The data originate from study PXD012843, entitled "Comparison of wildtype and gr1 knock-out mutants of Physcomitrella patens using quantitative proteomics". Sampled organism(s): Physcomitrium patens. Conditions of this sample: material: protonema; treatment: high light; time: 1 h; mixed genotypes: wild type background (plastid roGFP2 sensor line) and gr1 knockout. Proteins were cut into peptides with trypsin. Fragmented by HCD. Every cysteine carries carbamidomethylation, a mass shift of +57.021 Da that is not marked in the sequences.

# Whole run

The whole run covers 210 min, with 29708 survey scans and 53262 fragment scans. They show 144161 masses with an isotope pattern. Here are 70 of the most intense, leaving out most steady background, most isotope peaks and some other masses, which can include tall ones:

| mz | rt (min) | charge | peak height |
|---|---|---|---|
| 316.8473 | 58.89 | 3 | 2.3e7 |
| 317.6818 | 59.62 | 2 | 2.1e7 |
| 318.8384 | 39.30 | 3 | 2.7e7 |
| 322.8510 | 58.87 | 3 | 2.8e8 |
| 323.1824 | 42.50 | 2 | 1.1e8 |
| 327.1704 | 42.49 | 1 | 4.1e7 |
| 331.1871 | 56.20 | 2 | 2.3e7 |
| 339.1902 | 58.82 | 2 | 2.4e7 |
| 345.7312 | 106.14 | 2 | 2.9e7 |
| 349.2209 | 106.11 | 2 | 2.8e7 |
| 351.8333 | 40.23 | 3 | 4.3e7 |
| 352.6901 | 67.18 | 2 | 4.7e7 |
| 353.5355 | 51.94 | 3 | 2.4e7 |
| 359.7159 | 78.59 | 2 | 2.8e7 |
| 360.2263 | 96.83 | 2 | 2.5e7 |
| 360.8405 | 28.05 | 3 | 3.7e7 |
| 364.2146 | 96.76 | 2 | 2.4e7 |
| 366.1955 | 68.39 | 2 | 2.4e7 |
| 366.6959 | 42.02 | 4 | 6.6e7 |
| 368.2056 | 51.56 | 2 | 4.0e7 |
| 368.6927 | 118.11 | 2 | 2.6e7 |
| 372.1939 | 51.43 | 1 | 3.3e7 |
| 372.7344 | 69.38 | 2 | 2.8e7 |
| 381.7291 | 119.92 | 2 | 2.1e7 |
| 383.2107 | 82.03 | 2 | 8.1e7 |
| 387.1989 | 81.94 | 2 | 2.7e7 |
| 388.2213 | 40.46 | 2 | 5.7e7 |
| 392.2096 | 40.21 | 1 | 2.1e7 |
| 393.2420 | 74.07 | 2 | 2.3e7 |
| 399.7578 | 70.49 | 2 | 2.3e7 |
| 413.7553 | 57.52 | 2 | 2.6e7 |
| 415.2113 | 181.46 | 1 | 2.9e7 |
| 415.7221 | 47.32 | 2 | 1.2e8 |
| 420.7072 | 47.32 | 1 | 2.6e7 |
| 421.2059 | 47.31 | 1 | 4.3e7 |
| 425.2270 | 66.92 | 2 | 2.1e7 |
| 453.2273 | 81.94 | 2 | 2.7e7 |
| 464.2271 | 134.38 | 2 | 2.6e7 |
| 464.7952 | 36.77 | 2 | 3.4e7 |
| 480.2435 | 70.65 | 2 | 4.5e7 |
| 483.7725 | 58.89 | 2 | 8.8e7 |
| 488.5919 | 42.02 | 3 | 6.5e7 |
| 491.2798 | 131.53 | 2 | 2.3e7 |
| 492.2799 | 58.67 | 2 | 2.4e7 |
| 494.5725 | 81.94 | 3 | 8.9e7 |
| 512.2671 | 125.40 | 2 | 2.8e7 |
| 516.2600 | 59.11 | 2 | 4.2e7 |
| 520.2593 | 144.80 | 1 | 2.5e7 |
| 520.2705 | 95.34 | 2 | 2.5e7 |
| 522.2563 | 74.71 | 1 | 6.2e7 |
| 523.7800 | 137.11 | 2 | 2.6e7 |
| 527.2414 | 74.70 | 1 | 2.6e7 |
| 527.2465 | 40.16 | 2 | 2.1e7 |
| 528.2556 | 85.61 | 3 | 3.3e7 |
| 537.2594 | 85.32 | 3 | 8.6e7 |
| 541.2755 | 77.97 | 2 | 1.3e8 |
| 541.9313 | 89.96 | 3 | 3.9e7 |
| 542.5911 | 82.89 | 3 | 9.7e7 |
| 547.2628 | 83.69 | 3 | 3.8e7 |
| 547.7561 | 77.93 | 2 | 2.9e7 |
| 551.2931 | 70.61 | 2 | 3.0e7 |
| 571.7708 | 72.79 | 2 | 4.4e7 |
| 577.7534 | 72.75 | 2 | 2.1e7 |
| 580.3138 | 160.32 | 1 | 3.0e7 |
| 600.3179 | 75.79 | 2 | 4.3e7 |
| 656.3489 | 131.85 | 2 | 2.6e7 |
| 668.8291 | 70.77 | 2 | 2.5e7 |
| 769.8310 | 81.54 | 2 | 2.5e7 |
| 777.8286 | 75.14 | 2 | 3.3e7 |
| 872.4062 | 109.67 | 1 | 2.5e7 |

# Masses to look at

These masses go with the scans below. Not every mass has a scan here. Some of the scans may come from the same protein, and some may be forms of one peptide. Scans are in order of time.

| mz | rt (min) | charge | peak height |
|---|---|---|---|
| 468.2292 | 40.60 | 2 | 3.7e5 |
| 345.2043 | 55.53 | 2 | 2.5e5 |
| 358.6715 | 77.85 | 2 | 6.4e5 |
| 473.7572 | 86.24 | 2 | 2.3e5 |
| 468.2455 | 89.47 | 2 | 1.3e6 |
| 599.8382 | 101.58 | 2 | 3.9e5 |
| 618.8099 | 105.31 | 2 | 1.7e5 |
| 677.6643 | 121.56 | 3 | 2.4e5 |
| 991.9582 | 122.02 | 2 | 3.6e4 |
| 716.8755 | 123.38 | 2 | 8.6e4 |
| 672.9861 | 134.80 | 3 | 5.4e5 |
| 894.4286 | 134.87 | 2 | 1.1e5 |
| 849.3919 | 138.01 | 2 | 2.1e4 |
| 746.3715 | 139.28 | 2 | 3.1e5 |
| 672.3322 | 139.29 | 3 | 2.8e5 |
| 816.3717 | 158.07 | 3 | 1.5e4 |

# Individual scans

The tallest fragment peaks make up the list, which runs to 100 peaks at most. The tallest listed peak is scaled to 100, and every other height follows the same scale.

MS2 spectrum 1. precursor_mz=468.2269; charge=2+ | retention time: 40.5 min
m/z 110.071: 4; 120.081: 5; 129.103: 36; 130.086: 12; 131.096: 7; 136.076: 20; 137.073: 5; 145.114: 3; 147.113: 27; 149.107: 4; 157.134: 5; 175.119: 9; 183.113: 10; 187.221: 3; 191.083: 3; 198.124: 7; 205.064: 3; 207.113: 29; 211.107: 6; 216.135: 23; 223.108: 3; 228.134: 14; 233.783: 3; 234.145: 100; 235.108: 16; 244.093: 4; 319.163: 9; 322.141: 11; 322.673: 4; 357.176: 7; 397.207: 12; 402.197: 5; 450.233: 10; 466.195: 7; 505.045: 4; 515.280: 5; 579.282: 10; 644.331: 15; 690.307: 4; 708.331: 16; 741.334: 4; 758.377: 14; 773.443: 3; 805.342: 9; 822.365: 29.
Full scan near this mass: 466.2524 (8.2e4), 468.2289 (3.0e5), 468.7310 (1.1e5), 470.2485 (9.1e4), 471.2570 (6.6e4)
Proposed sequence: INELM(+15.99)GDK
P(correct): 0.99
From: phosphopyruvate hydratase (LOC112280227, A9RBJ9)
Fragment ions:
- y1-H2O, 129.103
- y1-NH3, 130.086
- y1, 147.113
- b2-NH3, 211.107
- b2, 228.134
- y3, 319.163
- b3, 357.176
- y4-CH4SO, 402.197
- y4, 466.195
- y5-CH4SO, 515.280
- y5, 579.282
- y6-H2O, 690.307
- y6, 708.331
- y7-NH3, 805.342
- y7, 822.365

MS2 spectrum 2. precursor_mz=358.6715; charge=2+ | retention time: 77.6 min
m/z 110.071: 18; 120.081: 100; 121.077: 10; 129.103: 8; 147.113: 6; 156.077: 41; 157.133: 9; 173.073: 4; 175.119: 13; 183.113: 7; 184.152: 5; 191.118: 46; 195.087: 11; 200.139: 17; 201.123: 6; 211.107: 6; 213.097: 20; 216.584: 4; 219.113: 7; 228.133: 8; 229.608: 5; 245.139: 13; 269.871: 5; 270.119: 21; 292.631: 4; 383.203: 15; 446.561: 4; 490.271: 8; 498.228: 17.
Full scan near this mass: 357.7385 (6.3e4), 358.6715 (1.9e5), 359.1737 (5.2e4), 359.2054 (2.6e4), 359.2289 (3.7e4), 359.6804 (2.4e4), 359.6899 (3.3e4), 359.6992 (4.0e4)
Proposed sequence: AFDLGGH
P(correct): 0.99
From: Uncharacterized protein (LOC112278805, A9T8D1)
Fragment ions:
- imm. H, 110.071
- imm. F, 120.081
- y1, 156.077
- a2, 191.118
- y2-H2O, 195.087
- y2, 213.097
- b2, 219.113
- internal LGG, 228.133
- y3, 270.119
- y4, 383.203
- y5, 498.228

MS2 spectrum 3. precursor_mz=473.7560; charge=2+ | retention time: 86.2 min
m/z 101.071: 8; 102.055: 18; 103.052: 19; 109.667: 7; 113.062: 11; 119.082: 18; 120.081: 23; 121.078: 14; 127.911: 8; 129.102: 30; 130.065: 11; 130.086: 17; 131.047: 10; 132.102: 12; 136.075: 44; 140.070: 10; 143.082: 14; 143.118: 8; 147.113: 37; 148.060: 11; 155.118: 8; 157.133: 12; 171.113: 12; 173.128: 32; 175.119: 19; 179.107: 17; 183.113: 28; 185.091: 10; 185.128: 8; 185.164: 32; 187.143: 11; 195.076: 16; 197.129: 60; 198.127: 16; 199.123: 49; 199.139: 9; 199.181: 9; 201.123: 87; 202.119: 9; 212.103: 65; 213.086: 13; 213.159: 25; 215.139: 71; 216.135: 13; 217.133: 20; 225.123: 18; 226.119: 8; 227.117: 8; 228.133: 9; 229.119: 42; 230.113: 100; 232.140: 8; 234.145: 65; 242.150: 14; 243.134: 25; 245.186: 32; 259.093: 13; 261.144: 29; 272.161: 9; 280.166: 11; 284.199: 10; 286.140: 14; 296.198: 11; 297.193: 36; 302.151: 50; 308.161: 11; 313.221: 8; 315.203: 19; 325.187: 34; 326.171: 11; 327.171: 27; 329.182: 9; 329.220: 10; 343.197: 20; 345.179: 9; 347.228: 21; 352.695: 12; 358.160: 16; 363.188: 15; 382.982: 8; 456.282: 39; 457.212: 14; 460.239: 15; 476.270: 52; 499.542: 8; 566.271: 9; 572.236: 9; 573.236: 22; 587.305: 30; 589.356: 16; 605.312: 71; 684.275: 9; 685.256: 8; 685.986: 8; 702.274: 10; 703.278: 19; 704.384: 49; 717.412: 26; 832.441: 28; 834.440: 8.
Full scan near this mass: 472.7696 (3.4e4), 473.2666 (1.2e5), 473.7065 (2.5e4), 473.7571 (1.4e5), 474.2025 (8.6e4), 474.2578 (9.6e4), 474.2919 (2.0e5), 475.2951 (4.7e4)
Proposed sequence: ELVEELSK
P(correct): 0.90
From: Uncharacterized protein (LOC112287751, A0A2K1JZT3)
Fragment ions:
- a1, 102.055
- y1-H2O, 129.102
- y1-NH3, 130.086
- y1, 147.113
- a2, 215.139
- y2-H2O, 216.135
- b2-H2O, 225.123
- y2, 234.145
- b2, 243.134
- y3-H2O, 329.220
- y3, 347.228
- y6++, 352.695
- internal VEE, 358.160
- y4, 476.270
- y5-H2O, 587.305
- y5, 605.312
- y6, 704.384

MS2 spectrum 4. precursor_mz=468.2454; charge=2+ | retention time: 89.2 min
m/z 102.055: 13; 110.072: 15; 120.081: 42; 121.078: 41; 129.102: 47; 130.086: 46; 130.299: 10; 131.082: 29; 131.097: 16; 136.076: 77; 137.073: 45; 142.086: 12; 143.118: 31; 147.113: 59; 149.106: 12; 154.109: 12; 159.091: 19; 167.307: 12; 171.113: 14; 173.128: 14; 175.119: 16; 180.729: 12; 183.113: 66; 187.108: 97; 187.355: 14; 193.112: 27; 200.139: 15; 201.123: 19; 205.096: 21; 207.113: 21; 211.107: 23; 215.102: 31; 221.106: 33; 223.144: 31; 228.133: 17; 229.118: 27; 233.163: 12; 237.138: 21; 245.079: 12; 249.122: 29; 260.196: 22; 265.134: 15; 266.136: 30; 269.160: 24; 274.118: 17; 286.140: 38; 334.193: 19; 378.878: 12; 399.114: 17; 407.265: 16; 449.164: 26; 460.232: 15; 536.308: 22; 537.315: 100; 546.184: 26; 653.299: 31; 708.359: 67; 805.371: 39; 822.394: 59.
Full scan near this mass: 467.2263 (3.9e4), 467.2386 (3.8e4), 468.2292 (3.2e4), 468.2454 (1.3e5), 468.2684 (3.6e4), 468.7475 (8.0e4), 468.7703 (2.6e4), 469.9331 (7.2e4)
Proposed sequence: LNGDEFIK
P(correct): 0.99
From: phosphopyruvate hydratase (LOC112280227, A9RBJ9)
Fragment ions:
- imm. E, 102.055
- imm. F, 120.081
- y1-H2O, 129.102
- y1-NH3, 130.086
- y1, 147.113
- a2, 200.139
- b2-NH3, 211.107
- b2, 228.133
- y2, 260.196
- y3, 407.265
- internal GDEF, 449.164
- y4, 536.308
- y6, 708.359
- y7-NH3, 805.371
- y7, 822.394

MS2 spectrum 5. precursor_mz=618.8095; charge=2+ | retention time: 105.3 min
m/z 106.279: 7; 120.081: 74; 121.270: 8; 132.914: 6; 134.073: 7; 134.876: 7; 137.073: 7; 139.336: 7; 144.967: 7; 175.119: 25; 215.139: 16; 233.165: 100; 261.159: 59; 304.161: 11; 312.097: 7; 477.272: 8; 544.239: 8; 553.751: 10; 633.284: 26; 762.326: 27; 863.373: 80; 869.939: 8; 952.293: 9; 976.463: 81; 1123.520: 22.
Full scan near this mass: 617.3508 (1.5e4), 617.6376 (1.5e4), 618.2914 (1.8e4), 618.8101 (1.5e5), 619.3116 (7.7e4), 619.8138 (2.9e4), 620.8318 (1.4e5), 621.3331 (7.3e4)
Proposed sequence: IFLTEAEEER
P(correct): 0.99
From: Uncharacterized protein (LOC112287751, A0A2K1JZT3)
Fragment ions:
- imm. F, 120.081
- y1, 175.119
- internal LT, 215.139
- a2, 233.165
- b2, 261.159
- y2, 304.161
- y4-H2O, 544.239
- y9-NH3++, 553.751
- y5, 633.284
- y6, 762.326
- y7, 863.373
- y8, 976.463
- y9, 1123.520

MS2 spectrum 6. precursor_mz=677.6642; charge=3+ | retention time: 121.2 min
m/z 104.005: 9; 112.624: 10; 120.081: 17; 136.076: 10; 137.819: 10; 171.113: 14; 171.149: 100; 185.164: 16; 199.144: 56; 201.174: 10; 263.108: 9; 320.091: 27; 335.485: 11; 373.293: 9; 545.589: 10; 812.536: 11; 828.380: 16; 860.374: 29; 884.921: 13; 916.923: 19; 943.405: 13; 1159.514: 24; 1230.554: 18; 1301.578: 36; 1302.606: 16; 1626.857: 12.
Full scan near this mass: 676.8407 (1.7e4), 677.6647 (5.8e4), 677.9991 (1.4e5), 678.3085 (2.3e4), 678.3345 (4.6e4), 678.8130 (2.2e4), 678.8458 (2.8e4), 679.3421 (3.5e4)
Proposed sequence: VVIGM(+15.99)DVAASEFYNEKDK
P(correct): 0.90
From: phosphopyruvate hydratase (LOC112280227, A9RBJ9)
Fragment ions:
- imm. F, 120.081
- imm. Y, 136.076
- internal IG, 171.113
- a2, 171.149
- b2, 199.144
- internal GM(+15.99)D, 320.091
- y15-CH4SO++, 828.380
- y15++, 860.374
- y16-CH4SO++, 884.921
- y16++, 916.923
- y9, 1159.514
- y10, 1230.554
- y11, 1301.578

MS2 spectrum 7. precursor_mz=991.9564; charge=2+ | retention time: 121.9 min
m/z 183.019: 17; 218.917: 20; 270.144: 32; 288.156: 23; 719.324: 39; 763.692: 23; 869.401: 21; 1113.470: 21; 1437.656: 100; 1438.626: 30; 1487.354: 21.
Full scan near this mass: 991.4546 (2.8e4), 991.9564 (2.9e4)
Proposed sequence: SSLAGEPLNEDFASDQSSK via the M+1 peak
P(correct): 0.60
From: Uncharacterized protein (LOC112287751, A0A2K1JZT3), if the peptide is right
Fragment ions:
- b3-H2O, 270.144
- b3, 288.156
- y13++, 719.324
- y8, 869.401
- y10, 1113.470
- y13, 1437.656

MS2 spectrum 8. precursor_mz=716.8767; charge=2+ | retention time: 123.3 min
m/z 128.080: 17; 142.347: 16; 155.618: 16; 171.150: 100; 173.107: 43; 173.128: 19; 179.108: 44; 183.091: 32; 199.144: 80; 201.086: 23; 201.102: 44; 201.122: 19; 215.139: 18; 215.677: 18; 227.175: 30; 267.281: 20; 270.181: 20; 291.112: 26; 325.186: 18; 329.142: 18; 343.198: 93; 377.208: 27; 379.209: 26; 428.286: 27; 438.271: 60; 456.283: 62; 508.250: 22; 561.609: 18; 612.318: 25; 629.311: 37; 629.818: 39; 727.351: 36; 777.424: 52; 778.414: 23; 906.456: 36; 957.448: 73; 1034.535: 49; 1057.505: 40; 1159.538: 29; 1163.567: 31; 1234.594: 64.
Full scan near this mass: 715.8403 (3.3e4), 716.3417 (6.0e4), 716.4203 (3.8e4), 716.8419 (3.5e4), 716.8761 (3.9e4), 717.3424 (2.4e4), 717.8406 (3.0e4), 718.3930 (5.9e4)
Proposed sequence: VVAEQEGLVEGFR
P(correct): 0.99
From: HIT domain-containing protein (LOC112279975, A0A2K1KUC9)
Fragment ions:
- a2, 171.150
- b2, 199.144
- b3, 270.181
- internal AEQ, 329.142
- y3, 379.209
- y4, 508.250
- y7, 777.424
- y9, 1034.535
- y10, 1163.567
- y11, 1234.594

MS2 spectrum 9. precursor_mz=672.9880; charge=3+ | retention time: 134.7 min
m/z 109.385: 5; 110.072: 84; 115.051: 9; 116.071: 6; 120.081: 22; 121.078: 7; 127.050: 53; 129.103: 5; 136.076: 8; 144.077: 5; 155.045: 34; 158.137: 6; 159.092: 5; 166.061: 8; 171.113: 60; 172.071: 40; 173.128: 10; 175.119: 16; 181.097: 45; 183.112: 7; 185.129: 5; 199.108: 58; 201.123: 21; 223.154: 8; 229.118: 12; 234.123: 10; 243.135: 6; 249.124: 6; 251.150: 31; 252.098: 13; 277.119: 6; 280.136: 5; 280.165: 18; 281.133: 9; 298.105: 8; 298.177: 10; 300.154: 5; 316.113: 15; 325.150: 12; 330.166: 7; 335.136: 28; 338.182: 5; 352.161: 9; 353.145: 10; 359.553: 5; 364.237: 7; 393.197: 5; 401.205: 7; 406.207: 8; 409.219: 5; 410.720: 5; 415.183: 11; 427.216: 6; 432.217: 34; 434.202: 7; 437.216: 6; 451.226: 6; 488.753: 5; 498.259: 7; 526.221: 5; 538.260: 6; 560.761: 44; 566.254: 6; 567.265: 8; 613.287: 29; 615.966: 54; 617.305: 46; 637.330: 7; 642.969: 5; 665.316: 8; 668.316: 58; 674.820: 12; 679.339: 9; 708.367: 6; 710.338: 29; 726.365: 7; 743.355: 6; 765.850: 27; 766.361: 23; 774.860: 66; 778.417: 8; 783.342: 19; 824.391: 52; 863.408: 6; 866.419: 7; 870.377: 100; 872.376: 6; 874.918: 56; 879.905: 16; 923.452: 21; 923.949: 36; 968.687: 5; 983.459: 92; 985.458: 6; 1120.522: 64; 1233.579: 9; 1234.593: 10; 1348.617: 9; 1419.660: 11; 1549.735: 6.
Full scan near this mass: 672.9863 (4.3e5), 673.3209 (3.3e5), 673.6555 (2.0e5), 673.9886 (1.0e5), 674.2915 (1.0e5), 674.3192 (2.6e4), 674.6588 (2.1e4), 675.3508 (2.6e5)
Proposed sequence: GNPTVEADIHLSDGSWYR
P(correct): 0.99
From: phosphopyruvate hydratase (LOC112280227, A9RBJ9)
Fragment ions:
- imm. H, 110.072
- imm. Y, 136.076
- a2, 144.077
- b2-NH3, 155.045
- imm. W, 159.092
- internal PT-CO, 171.113
- b2, 172.071
- internal TV-CO, 173.128
- y1, 175.119
- internal PT-H2O, 181.097
- internal TV-H2O, 183.112
- internal PT, 199.108
- internal TV, 201.123
- internal IH-CO, 223.154
- internal VE, 229.118
- internal IH, 251.150
- b3-NH3, 252.098
- internal PTV-H2O, 280.165
- internal EAD-H2O, 298.105
- internal PTV, 298.177
- internal VEA, 300.154
- internal EAD, 316.113
- internal TVE, 330.166
- y2, 338.182
- b4-H2O, 352.161
- b4-NH3, 353.145
- internal IHL, 364.237
- internal TVEA, 401.205
- internal VEAD, 415.183
- internal PTVE, 427.216
- internal ADIH, 437.216
- b5-H2O, 451.226
- internal PTVEA, 498.259
- y9++, 560.761
- internal PTVEAD, 613.287
- y16+++, 615.966
- y10++, 617.305
- y5, 668.316
- y11++, 674.820
- y12++, 710.338
- y13-H2O++, 765.850
- y13++, 774.860
- y6, 783.342
- y14++, 824.391
- y7, 870.377
- y15++, 874.918
- y16++, 923.452
- y16++ isotope, 923.949
- y8, 983.459
- y9, 1120.522
- b12, 1234.593
- y11, 1348.617
- y12, 1419.660

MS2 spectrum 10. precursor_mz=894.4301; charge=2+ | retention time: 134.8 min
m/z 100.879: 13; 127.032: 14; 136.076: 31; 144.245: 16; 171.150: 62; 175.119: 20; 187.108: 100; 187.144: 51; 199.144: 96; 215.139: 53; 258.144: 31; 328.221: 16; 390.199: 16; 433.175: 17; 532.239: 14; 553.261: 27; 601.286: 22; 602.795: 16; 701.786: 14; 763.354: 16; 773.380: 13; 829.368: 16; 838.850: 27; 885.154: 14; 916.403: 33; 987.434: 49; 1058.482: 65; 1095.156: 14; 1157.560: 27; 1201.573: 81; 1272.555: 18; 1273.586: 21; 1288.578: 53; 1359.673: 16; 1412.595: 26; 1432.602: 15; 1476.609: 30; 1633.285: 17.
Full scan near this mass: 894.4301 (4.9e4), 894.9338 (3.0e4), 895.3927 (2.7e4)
Against scan 6, the neutral mass is about 243.13 Da lighter. Recurring here: that scan's b2. Shifted by that mass: scan 6's y9 to 916.403 (y7 here), y10 to 987.434 (y8 here).
Proposed sequence: VVIGM(+15.99)DVAASEFYNEK
P(correct): 0.99
From: phosphopyruvate hydratase (LOC112280227, A9RBJ9)
Fragment ions:
- imm. Y, 136.076
- a2, 171.150
- b2, 199.144
- y2-H2O, 258.144
- y3, 390.199
- internal IGM(+15.99)D, 433.175
- y4, 553.261
- y12-NH3++, 701.786
- y6, 829.368
- y7, 916.403
- y8, 987.434
- y9, 1058.482
- y10, 1157.560
- y11, 1272.555
- y13, 1476.609

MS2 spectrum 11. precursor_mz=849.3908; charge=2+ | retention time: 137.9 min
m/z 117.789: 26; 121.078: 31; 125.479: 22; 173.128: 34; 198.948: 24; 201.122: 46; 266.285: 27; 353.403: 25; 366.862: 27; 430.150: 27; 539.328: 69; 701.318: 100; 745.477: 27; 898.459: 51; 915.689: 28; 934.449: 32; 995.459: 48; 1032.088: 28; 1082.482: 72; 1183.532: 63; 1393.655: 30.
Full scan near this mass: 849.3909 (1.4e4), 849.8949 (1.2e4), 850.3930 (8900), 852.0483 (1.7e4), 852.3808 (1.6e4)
Proposed sequence: SLENATSFFPDEQGR
P(correct): 0.90
From: Uncharacterized protein (LOC112287751, A0A2K1JZT3)
Fragment ions:
- a2, 173.128
- b2, 201.122
- y6, 701.318
- y8, 995.459
- y9, 1082.482
- y10, 1183.532

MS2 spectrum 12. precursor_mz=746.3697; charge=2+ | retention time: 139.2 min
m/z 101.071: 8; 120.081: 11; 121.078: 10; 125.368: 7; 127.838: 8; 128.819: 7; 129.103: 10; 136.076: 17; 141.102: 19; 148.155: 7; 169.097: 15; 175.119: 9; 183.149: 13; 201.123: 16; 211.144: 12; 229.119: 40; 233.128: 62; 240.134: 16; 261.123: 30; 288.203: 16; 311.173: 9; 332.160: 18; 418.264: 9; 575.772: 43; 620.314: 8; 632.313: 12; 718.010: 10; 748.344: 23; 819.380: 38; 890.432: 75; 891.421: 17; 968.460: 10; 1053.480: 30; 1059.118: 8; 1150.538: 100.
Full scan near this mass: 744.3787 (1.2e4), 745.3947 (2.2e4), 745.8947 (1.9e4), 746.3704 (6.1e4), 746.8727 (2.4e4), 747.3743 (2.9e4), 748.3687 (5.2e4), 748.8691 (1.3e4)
Proposed sequence: IDIPYAASEDELR
P(correct): 0.99
From: Uncharacterized protein (LOC112278805, A9T8D1)
Fragment ions:
- imm. Y, 136.076
- y1, 175.119
- internal IP-CO, 183.149
- a2, 201.123
- internal IP, 211.144
- b2, 229.119
- internal PY-CO, 233.128
- internal PY, 261.123
- y2, 288.203
- internal PYA, 332.160
- y10++, 575.772
- y11++, 632.313
- y6, 748.344
- y7, 819.380
- y8, 890.432
- y9, 1053.480
- y10, 1150.538

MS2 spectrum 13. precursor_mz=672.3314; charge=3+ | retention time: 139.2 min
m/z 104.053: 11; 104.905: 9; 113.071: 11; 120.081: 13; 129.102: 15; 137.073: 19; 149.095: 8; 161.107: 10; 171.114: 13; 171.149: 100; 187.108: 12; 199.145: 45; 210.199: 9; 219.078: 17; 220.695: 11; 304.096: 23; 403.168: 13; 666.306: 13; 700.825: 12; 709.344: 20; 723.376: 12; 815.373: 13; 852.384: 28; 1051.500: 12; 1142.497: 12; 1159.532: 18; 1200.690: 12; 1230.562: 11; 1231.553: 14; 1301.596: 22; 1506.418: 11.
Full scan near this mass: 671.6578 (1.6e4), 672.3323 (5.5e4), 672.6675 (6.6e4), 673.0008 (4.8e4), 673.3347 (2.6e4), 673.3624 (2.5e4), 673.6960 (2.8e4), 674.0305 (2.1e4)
Against scan 6, this peptide measures about 16.00 Da lighter. Recurring here: that scan's b2, y9, y10 and y11. Shifted by that mass, divided by the ion's charge: that scan's y15++ to 852.384.
Proposed sequence: VVIGMDVAASEFYNEKDK
P(correct): 0.90
From: phosphopyruvate hydratase (LOC112280227, A9RBJ9)
Fragment ions:
- imm. M, 104.053
- imm. F, 120.081
- y1-H2O, 129.102
- internal IG, 171.114
- a2, 171.149
- y3-NH3++, 187.108
- b2, 199.145
- internal GMD, 304.096
- internal GMDV, 403.168
- y12++, 700.825
- y14-NH3++, 815.373
- y15++, 852.384
- y9-NH3, 1142.497
- y9, 1159.532
- y10, 1230.562
- y11, 1301.596

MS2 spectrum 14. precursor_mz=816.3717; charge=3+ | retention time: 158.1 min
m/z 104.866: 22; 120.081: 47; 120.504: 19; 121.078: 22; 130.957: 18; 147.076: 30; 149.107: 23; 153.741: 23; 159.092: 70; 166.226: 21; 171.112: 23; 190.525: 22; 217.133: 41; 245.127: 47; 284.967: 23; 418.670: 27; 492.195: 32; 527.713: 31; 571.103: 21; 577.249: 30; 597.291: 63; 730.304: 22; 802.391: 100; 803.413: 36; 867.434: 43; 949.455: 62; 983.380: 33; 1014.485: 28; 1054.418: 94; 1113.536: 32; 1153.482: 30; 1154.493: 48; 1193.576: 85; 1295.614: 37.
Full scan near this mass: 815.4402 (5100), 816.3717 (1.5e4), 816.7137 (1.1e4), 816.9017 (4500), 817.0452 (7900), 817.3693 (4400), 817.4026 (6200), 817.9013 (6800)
Proposed sequence: HSDSGPSWEAVTPFFPDDQISK
P(correct): 0.90
From: Uncharacterized protein (LOC112287751, A0A2K1JZT3)
Fragment ions:
- imm. F, 120.081
- imm. W, 159.092
- internal AV, 171.112
- internal PF-CO, 217.133
- internal PF, 245.127
- b8-H2O++, 418.670
- b9++, 492.195
- b10++, 527.713
- b11++, 577.249
- y10++, 597.291
- y7, 802.391
- y8, 949.455
- b9, 983.380
- b10, 1054.418
- b11, 1153.482
- y10, 1193.576

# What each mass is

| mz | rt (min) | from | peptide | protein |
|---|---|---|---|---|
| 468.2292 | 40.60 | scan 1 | INELM(+15.99)GDK | phosphopyruvate hydratase (A9RBJ9) |
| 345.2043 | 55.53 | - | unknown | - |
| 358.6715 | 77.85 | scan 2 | AFDLGGH | Uncharacterized protein (A9T8D1) |
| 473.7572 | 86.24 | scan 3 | ELVEELSK | Uncharacterized protein (A0A2K1JZT3) |
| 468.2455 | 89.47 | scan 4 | LNGDEFIK | phosphopyruvate hydratase (A9RBJ9) |
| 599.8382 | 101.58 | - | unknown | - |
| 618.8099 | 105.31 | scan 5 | IFLTEAEEER | Uncharacterized protein (A0A2K1JZT3) |
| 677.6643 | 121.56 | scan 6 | VVIGM(+15.99)DVAASEFYNEKDK | phosphopyruvate hydratase (A9RBJ9) |
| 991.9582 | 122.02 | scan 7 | SSLAGEPLNEDFASDQSSK via the M+1 peak (uncertain) | Uncharacterized protein (A0A2K1JZT3), if the peptide is right |
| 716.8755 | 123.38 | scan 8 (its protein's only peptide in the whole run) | VVAEQEGLVEGFR | HIT domain-containing protein (A0A2K1KUC9) (rests on one peptide) |
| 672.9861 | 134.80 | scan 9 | GNPTVEADIHLSDGSWYR | phosphopyruvate hydratase (A9RBJ9) |
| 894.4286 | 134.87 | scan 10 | VVIGM(+15.99)DVAASEFYNEK | phosphopyruvate hydratase (A9RBJ9) |
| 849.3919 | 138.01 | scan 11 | SLENATSFFPDEQGR | Uncharacterized protein (A0A2K1JZT3) |
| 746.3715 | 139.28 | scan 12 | IDIPYAASEDELR | Uncharacterized protein (A9T8D1) |
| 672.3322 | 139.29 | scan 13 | VVIGMDVAASEFYNEKDK | phosphopyruvate hydratase (A9RBJ9) |
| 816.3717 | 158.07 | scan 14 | HSDSGPSWEAVTPFFPDDQISK | Uncharacterized protein (A0A2K1JZT3) |

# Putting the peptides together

- Scans 1, 4, 6, 9, 10 and 13: 5 peptides of phosphopyruvate hydratase (LOC112280227, A9RBJ9). These scans cover residues 17-34, 245-262, 279-286 and 315-322 of its 445 residues.
- Scans 2 and 12: 2 peptides of Uncharacterized protein (LOC112278805, A9T8D1). These scans cover residues 68-74 and 131-143 of its 193 residues.
- Scans 3, 5, 11 and 14: 4 peptides of Uncharacterized protein (LOC112287751, A0A2K1JZT3). These scans cover residues 418-454, 525-534 and 590-597 of its 618 residues. Scan 7 may belong here too.